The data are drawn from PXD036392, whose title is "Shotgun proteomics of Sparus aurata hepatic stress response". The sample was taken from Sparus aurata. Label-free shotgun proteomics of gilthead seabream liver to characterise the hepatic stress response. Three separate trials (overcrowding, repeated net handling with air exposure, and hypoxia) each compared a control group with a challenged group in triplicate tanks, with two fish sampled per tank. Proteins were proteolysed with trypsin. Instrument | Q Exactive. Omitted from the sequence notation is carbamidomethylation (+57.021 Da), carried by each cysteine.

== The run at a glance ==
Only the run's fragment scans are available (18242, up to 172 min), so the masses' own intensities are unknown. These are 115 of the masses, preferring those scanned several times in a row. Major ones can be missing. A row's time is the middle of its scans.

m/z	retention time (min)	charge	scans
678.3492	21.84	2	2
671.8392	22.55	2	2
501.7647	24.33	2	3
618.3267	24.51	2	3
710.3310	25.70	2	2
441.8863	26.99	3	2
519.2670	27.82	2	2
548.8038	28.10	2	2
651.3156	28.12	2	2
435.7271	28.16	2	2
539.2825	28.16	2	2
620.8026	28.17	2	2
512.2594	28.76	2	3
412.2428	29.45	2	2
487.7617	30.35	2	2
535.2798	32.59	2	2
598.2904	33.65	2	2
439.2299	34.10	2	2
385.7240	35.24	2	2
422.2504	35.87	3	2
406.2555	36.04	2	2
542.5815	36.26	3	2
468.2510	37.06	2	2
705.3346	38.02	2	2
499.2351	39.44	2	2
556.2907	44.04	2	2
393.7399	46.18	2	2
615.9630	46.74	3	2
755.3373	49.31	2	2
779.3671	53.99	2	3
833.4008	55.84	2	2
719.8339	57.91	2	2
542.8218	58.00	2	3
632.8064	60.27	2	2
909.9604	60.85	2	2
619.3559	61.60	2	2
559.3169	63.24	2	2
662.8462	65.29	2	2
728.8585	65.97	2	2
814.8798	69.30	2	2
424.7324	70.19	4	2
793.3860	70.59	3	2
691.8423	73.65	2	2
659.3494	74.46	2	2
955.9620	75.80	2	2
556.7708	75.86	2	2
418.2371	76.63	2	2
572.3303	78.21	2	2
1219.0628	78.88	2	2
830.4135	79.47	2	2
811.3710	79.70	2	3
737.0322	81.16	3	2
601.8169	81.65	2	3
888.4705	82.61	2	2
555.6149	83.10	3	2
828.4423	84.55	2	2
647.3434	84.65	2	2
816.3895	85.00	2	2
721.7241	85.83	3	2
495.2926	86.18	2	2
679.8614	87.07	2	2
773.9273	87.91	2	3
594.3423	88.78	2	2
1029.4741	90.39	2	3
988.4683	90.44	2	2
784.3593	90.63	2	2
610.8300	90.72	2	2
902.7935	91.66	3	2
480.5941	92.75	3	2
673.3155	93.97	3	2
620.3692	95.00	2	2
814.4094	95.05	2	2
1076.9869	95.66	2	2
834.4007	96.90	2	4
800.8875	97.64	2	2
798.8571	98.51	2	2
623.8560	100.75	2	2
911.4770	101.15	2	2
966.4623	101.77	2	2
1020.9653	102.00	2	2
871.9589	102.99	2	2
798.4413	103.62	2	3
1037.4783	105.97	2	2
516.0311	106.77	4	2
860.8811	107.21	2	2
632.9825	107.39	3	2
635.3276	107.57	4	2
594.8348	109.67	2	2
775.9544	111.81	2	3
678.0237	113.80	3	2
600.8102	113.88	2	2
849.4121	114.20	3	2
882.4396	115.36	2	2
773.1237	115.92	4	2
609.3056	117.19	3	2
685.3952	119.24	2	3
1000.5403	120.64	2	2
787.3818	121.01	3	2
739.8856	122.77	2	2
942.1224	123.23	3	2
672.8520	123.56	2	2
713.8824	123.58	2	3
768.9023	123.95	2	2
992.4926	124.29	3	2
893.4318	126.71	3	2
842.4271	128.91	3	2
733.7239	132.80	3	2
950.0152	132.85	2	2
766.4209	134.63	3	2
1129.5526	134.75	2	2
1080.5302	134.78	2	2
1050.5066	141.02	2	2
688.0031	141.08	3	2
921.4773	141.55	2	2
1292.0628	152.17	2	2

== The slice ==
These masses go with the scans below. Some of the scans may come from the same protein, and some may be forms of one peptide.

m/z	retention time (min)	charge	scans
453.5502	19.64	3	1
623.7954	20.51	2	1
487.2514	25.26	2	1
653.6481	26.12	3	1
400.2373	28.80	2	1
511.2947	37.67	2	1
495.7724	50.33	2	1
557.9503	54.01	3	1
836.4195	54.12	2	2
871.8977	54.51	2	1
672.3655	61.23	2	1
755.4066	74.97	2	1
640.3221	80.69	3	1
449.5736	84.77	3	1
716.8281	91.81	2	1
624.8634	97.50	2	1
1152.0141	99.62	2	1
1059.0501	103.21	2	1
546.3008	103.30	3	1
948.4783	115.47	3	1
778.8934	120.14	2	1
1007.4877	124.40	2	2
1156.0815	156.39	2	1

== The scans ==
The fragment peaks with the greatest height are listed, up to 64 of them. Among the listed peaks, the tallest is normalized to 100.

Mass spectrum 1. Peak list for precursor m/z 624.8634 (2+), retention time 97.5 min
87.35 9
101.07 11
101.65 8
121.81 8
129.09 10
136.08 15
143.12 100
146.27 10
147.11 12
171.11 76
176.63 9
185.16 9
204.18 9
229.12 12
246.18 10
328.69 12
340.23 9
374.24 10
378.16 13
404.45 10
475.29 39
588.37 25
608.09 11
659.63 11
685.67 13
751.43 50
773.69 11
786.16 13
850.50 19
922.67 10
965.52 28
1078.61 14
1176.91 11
Interpreted peaks:
101.07,imm Q
136.08,imm Y
143.12,a2
147.11,y1
171.11,b2
229.12,internal LD
246.18,y2
374.24,y3
378.16,internal DVY
475.29,y4
588.37,y5
751.43,y6
850.50,y7
965.52,y8
1078.61,y9
Candidate: AVLDVYLTQVK
Confidence: 99%
Protein: Apolipoprotein A-I (apoa1, O42175)

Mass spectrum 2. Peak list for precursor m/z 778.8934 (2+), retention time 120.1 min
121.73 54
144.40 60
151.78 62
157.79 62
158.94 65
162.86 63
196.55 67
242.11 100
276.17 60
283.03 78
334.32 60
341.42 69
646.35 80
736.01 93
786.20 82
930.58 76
Interpreted peaks:
242.11,b2
276.17,y2
646.35,y5
Candidate: [+42.0106]-AQWNQLQQLETR
Confidence: 90%
Protein: Signal transducer and activator of transcription (STAT3, A0A671XUB0)

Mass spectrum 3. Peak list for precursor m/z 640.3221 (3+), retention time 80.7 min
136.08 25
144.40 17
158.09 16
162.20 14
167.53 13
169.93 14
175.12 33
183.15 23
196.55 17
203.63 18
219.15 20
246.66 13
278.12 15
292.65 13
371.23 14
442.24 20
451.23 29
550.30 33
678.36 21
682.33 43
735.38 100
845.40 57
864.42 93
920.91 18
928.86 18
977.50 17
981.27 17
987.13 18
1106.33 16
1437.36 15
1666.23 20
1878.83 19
Interpreted peaks:
136.08,imm Y
158.09,y1-NH3
175.12,y1
451.23,y3
550.30,y4
678.36,y5
682.33,b6
735.38,y6
845.40,b7
864.42,y7
977.50,y8
Candidate: VMVHTNYPLEGQVFER
Confidence: 99%
Protein: Glycogen debranching enzyme (AGL, A0A671UB96)

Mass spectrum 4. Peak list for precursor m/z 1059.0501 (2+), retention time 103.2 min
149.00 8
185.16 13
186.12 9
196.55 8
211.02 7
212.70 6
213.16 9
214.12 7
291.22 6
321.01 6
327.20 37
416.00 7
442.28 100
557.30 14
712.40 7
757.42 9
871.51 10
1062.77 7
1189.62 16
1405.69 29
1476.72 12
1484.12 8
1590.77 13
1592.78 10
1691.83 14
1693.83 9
Interpreted peaks:
185.16,a2
186.12,internal VN-CO
213.16,b2
214.12,internal VN
327.20,b3
442.28,y4
557.30,y5
712.40,b7
757.42,y7
1189.62,y11
1405.69,y13
1476.72,y14
1590.77,y15
1691.83,y16
Candidate: LVNVTNASEMSTLTVDPAVR
Confidence: 99%
Protein: Filamin B (FLNB, A0A671XU40)

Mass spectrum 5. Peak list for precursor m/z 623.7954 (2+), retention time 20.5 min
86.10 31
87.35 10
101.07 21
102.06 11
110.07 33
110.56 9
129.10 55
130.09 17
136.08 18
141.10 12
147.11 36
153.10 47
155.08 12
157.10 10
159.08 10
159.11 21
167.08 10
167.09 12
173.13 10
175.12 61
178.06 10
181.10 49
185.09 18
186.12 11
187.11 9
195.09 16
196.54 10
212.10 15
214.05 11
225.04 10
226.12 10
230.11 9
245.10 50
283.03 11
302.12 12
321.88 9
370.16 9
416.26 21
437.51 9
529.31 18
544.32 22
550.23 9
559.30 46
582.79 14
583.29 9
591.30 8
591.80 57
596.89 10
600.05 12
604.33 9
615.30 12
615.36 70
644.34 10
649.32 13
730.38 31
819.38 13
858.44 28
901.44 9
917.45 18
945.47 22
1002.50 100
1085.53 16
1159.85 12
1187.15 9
Interpreted peaks:
86.10,imm L/I
101.07,imm Q
175.12,y1
181.10,b2-CH4SO
245.10,b2
302.12,b3
416.26,y3
544.32,y4
591.80,precursor-CH4SO²⁺
615.36,y5
730.38,y6
858.44,y7
945.47,y8
1002.50,y9
1085.53,y10-CH4SO
Candidate: PM[+15.9949]GSQDAQQLR
Confidence: 60%
Competing matches: P[+15.9949]MGSQDAQQLR - 35%
Same sequence; the site is what is uncertain.
Protein: Zinc finger, FYVE domain containing 21 (ZFYVE21, A0A671XJE4)

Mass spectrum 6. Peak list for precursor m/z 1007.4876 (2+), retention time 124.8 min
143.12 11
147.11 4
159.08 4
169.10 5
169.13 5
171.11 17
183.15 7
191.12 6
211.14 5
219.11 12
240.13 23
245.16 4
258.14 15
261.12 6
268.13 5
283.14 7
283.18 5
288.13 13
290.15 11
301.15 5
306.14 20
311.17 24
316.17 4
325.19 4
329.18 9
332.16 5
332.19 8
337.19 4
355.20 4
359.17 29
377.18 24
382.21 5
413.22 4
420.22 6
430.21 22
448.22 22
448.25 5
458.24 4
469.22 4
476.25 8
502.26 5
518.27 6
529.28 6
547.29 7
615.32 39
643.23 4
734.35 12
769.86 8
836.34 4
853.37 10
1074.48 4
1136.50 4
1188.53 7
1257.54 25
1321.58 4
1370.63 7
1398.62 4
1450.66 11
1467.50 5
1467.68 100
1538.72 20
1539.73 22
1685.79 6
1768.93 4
Interpreted peaks: no ion series assigned
Candidate: unidentified

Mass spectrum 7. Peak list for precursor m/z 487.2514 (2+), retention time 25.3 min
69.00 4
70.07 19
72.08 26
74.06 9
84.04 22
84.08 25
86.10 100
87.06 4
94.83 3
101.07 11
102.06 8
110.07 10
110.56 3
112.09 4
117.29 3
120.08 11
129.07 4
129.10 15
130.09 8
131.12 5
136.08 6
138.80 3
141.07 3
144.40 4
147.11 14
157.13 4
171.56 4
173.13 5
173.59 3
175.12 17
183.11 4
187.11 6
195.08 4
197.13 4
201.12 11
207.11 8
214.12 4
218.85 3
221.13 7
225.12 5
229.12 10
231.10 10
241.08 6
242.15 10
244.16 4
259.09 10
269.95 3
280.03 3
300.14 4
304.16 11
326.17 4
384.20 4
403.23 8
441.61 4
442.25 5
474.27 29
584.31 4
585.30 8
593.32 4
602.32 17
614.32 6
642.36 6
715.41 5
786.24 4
Interpreted peaks:
72.08,imm V
84.04,imm E-H2O
86.10,imm L/I
101.07,imm Q
102.06,a1
112.09,imm R-NH3
175.12,y1
201.12,internal VE-CO
229.12,internal VE
231.10,a2
241.08,b2-H2O
242.15,internal IQ
259.09,b2
304.16,y2
403.23,y3
474.27,y4
584.31,y5-H2O
585.30,y5-NH3
602.32,y5
715.41,y6
Candidate: EEIQAVER
Confidence: 99%
Protein: Cytoplasmic aconitate hydratase (ACO1, A0A671UBD4)

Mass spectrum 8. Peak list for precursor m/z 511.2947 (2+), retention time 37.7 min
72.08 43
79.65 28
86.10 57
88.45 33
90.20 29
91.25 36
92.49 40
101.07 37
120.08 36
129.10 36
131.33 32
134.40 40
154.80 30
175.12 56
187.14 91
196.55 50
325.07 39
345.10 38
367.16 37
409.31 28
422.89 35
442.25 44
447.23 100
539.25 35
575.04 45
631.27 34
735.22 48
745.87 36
Interpreted peaks: no ion series assigned
Candidate: unassigned

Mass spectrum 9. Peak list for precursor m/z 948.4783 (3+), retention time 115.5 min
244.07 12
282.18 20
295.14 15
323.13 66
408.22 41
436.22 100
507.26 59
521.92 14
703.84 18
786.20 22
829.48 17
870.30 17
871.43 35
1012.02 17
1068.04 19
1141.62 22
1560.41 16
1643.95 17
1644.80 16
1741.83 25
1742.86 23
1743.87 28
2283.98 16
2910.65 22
Interpreted peaks:
282.18,internal PLA
295.14,a3
323.13,b3
408.22,a4
436.22,b4
507.26,b5
829.48,y7
871.43,y16²⁺
1012.02,y19²⁺
1141.62,y10
1644.80,y15
Candidate: [-17.0265]-QNPLAWQPALPETSGEPSQKPQESLK
Confidence: 90%
Protein: Signal peptidase complex subunit 1 (SPCS1, A0A671W143)

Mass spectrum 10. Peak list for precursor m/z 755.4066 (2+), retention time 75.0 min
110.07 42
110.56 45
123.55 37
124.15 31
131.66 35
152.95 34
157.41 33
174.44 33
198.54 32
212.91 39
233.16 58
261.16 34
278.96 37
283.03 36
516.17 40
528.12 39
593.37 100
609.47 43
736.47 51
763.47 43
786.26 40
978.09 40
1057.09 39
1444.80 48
Interpreted peaks:
110.07,imm H
233.16,a2
261.16,b2
593.37,y5
763.47,y7
Candidate: LFQEDNGLPVHIK
Confidence: 90%
Protein: Cytochrome c oxidase subunit 7A1, mitochondrial (LOC115575458, A0A671TVL1)

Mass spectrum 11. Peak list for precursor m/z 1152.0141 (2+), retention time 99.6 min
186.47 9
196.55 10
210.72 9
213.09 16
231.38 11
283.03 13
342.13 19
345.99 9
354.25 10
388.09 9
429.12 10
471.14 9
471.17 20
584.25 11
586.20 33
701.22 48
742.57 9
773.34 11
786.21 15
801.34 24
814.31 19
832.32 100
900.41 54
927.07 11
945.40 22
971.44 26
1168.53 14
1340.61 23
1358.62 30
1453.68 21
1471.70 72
Interpreted peaks:
213.09,internal PD
342.13,internal PDE
471.17,internal PDEE
586.20,internal PDEED
701.22,internal PDEEDD
773.34,a6
801.34,b6
814.31,y7-H2O
832.32,y7
900.41,b7
945.40,y8
971.44,b8
1168.53,b10-H2O
1340.61,b12-H2O
1358.62,b12
1453.68,b13-H2O
1471.70,b13
Candidate: YEEELHVASQTALPDEEDDL
Confidence: 90%
Protein: GTP-binding nuclear protein Ran (RAN, A0A671V8D0)

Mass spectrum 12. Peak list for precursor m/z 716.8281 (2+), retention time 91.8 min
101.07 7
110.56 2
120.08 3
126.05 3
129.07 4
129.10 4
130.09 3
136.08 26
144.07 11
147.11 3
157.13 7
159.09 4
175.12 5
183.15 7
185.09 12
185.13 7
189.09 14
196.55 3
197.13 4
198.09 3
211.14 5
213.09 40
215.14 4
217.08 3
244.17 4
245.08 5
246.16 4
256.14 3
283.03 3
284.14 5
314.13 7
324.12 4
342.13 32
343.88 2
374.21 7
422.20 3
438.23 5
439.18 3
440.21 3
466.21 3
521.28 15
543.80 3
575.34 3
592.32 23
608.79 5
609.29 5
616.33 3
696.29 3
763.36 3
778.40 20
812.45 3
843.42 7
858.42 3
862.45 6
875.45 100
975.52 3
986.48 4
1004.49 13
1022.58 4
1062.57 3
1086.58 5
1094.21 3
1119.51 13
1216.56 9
Interpreted peaks:
101.07,imm Q
120.08,imm F
159.09,imm W
175.12,y1
185.09,internal PD-CO
189.09,a2
213.09,internal PD
217.08,b2
245.08,internal DE
246.16,y2
256.14,internal PW-CO
284.14,internal PW
314.13,b3
324.12,internal PDE-H2O
342.13,internal PDE
374.21,y3
438.23,y7²⁺
439.18,internal PDEP
521.28,y4
592.32,y5
608.79,y10²⁺
609.29,y10²⁺ isotope
696.29,internal PDEPWA
778.40,y6
858.42,y7-NH3
875.45,y7
986.48,y8-H2O
1004.49,y8
1119.51,y9
1216.56,y10
Candidate: DTPDEPWAFQAR
Confidence: 99%
Protein: Staphylococcal nuclease domain-containing protein (SND1, A0A671Z3A8)

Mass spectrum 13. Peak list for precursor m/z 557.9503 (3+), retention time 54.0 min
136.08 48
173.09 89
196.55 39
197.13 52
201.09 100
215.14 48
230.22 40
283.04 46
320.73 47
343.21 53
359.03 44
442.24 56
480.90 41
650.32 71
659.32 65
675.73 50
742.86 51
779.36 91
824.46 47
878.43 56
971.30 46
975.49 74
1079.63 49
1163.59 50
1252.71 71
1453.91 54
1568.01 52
Interpreted peaks:
136.08,imm Y
173.09,a2
201.09,b2
343.21,y3
650.32,y6
779.36,y7
878.43,y8
975.49,y9
Candidate: AEIASQPPVEGSYAPR
Confidence: 90%
Protein: Staphylococcal nuclease domain-containing protein (SND1, A0A671Z3A8)

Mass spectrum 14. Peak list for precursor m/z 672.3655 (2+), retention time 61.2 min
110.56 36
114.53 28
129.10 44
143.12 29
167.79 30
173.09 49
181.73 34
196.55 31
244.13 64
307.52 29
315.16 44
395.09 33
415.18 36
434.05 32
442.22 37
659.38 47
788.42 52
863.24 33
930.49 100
Interpreted peaks:
173.09,b2
244.13,b3
315.16,b4
659.38,y6
788.42,y7
930.49,y9
Candidate: TAAAVAAESGILNR
Confidence: 90%
Protein: Sulfide:quinone oxidoreductase, mitochondrial (SQOR, A0A671WFM8)

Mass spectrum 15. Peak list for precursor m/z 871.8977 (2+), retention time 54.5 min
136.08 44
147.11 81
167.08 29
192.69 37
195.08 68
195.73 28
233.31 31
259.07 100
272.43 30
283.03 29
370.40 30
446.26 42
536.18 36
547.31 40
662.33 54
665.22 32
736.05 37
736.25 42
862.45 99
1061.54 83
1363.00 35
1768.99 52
Interpreted peaks: no ion series assigned
Candidate: no reliable match

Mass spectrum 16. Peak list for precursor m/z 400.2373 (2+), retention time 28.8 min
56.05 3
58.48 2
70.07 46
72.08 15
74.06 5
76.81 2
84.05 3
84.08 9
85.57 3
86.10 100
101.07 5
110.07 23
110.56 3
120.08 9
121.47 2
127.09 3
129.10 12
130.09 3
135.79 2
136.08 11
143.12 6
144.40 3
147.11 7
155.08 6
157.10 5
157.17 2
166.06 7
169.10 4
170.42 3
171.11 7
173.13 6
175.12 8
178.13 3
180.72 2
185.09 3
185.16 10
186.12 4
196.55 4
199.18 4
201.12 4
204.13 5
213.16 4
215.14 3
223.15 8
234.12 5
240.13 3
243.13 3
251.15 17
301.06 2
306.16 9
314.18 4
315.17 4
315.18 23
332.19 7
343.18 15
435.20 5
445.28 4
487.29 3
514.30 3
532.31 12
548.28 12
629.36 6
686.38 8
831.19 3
Interpreted peaks:
70.07,imm P
84.05,imm Q-NH3
84.08,imm K-NH3
86.10,imm L/I
101.07,imm Q
127.09,internal GP-CO
129.10,y1-H2O
130.09,y1-NH3
143.12,a2
147.11,y1
155.08,internal GP
157.10,internal PS-CO
171.11,b2
173.13,internal SL-CO
185.09,internal PS
186.12,y2-H2O
201.12,internal SL
204.13,y2
314.18,y3-H2O
315.17,y3-NH3
315.18,y6²⁺
332.19,y3
445.28,y4
514.30,y5-H2O
532.31,y5
629.36,y6
686.38,y7
Candidate: LGPSLQGK
Confidence: 99%
Protein: Glycogen debranching enzyme (AGL, A0A671UB96)

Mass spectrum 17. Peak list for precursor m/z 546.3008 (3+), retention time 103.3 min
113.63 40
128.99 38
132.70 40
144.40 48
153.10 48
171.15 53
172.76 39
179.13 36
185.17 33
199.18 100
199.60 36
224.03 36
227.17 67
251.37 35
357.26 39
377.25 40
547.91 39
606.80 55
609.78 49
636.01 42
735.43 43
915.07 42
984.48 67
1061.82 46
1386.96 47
Interpreted peaks:
199.18,a2
227.17,b2
606.80,y11²⁺
984.48,y9
Candidate: LLVVPMDGSHWVGVK
Confidence: 60%
Competing matches: another sequence or form - 40%
Protein: glucuronosyltransferase (LOC115573261, A0A671YTP2), if the peptide is right

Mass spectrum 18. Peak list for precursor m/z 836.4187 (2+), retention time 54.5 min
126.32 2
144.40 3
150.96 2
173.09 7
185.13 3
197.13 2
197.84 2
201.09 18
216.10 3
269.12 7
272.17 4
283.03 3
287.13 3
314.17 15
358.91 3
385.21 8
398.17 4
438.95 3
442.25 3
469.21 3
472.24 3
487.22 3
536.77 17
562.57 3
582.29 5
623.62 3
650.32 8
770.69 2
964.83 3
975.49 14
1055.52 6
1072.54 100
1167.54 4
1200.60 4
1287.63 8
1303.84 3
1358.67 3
Same neutral mass as scan 13, at another charge and at about the same time. Shared peaks include that scan's b2, y6 and y9.
Interpreted peaks:
173.09,a2
185.13,internal IA
197.13,internal PV
201.09,b2
216.10,internal SQ
269.12,internal ASQ-H2O
272.17,y2
287.13,internal ASQ
314.17,b3
385.21,b4
472.24,b5
536.77,y10²⁺
582.29,b6-H2O
650.32,y6
975.49,y9
1055.52,y10-NH3
1072.54,y10
1200.60,y11
1287.63,y12
1358.67,y13
Candidate: AEIASQPPVEGSYAPR
Confidence: 99%
Protein: Staphylococcal nuclease domain-containing protein (SND1, A0A671Z3A8)

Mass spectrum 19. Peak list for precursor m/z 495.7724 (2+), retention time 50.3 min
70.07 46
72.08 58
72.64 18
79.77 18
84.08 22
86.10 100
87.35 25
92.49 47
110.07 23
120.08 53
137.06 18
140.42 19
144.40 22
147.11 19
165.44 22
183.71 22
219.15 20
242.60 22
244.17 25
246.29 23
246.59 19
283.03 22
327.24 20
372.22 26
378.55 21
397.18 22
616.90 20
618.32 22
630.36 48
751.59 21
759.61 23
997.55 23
Interpreted peaks: no ion series assigned
Candidate: unassigned

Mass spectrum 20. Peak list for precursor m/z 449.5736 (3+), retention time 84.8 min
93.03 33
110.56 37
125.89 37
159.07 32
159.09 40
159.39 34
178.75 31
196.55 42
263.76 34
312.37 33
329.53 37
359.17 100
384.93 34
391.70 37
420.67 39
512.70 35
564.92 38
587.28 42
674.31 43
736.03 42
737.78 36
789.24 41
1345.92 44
Interpreted peaks:
159.09,imm W
359.17,b3
587.28,b5
674.31,b6
Candidate: RSDVESILNWK
Confidence: 90%
Protein: Cytoplasmic aconitate hydratase (ACO1, A0A671UBD4)

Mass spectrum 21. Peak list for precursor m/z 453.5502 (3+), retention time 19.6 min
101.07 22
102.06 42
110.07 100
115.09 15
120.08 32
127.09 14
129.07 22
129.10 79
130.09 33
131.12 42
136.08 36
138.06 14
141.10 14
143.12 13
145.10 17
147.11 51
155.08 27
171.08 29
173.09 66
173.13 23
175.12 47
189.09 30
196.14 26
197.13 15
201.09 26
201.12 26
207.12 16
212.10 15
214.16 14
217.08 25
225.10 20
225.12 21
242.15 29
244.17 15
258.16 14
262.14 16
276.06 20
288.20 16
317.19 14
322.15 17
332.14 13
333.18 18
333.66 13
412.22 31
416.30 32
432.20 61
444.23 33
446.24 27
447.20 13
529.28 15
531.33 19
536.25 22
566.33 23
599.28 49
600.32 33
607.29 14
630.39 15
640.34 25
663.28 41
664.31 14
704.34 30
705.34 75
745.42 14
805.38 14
Interpreted peaks:
110.07,imm H
129.10,y1-H2O
130.09,y1-NH3
147.11,y1
189.09,a2
201.12,y2-NH3
217.08,b2
536.25,y5
607.29,y6
640.34,y7-CH4SO
704.34,y7
805.38,y8
Candidate: TDLSHTPANGM[+15.9949]AK
Confidence: 99%
Protein: E1 ubiquitin-activating enzyme (uba1, A0A671UQN0)

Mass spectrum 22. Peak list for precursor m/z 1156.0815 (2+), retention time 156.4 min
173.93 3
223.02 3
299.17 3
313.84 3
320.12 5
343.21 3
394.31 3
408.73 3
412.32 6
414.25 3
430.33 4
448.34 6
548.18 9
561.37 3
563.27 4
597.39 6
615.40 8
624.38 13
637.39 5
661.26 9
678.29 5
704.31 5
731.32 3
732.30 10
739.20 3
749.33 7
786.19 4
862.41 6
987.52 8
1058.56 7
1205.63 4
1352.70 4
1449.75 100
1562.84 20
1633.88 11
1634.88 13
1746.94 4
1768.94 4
Interpreted peaks:
299.17,internal NLA
320.12,b3
343.21,y3
414.25,y4
548.18,b5-NH3
624.38,y6
661.26,b6-NH3
678.29,b6
731.32,b7-H2O
732.30,b7-NH3
749.33,b7
862.41,b8
987.52,y9
1058.56,y10
1205.63,y11
1352.70,y12
1449.75,y13
1562.84,y14
1633.88,y15
1634.88,y15 isotope
Candidate: N[+0.9840]GFMNLALPFFAFSEPIAAPR
Confidence: 70%
Competing matches: another sequence or form - 30%
Protein: E1 ubiquitin-activating enzyme (uba1, A0A671UQN0), if the peptide is right

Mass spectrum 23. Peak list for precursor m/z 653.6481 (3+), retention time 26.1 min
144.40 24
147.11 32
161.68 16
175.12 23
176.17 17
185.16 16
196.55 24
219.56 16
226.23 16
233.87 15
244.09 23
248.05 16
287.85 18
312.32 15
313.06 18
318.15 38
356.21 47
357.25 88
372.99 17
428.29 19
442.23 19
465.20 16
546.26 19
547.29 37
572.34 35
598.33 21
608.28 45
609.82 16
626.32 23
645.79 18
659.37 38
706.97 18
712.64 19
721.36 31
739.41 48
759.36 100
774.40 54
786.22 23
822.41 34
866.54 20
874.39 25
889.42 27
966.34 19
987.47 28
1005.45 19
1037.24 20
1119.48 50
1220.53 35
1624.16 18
Interpreted peaks:
147.11,y1
357.25,y3
428.29,y4
572.34,y6
598.33,a5
626.32,b5
659.37,y7
739.41,b6
774.40,y8
889.42,y9
1119.48,y11
1220.53,y12
Candidate: RKPDEITDDDDSGSAPLK
Confidence: 99%
Protein: Basigin (BSG, A0A671UCS6)

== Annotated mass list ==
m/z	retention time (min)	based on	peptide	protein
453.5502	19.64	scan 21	TDLSHTPANGM[+15.9949]AK	uba1
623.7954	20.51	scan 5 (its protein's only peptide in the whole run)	PM[+15.9949]GSQDAQQLR (site uncertain)	ZFYVE21 (rests on one peptide)
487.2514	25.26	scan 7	EEIQAVER	ACO1
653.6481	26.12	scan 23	RKPDEITDDDDSGSAPLK	BSG
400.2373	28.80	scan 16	LGPSLQGK	AGL
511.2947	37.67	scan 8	unknown	-
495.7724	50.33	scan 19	unknown	-
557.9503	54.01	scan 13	AEIASQPPVEGSYAPR	SND1
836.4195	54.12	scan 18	AEIASQPPVEGSYAPR	SND1
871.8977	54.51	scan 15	unknown	-
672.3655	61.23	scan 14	TAAAVAAESGILNR	SQOR
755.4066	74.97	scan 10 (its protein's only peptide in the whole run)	LFQEDNGLPVHIK	Cytochrome c oxidase subunit 7A1, mitochondrial (A0A671TVL1) (rests on one peptide)
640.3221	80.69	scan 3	VMVHTNYPLEGQVFER	AGL
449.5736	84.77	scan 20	RSDVESILNWK	ACO1
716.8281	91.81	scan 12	DTPDEPWAFQAR	SND1
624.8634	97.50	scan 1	AVLDVYLTQVK	apoa1
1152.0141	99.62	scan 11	YEEELHVASQTALPDEEDDL	RAN
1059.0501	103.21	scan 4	LVNVTNASEMSTLTVDPAVR	FLNB
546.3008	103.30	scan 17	LLVVPMDGSHWVGVK (uncertain)	glucuronosyltransferase (A0A671YTP2), if the peptide is right
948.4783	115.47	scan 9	[-17.0265]-QNPLAWQPALPETSGEPSQKPQESLK	SPCS1
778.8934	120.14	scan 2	[+42.0106]-AQWNQLQQLETR	STAT3
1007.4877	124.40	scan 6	unknown	-
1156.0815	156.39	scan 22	N[+0.9840]GFMNLALPFFAFSEPIAAPR (uncertain)	uba1, if the peptide is right

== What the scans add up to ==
- Scans 3 and 16: 2 peptides of Glycogen debranching enzyme (AGL, A0A671UB96). These scans cover residues 34-41 and 43-58 of its 1536 residues.
- Scans 7 and 20: 2 peptides of Cytoplasmic aconitate hydratase (ACO1, A0A671UBD4). These scans cover residues 70-80 and 607-614 of its 903 residues.
- Scans 12, 13 and 18: 2 peptides of Staphylococcal nuclease domain-containing protein (SND1, A0A671Z3A8). These scans cover residues 71-82 and 717-732 of its 911 residues.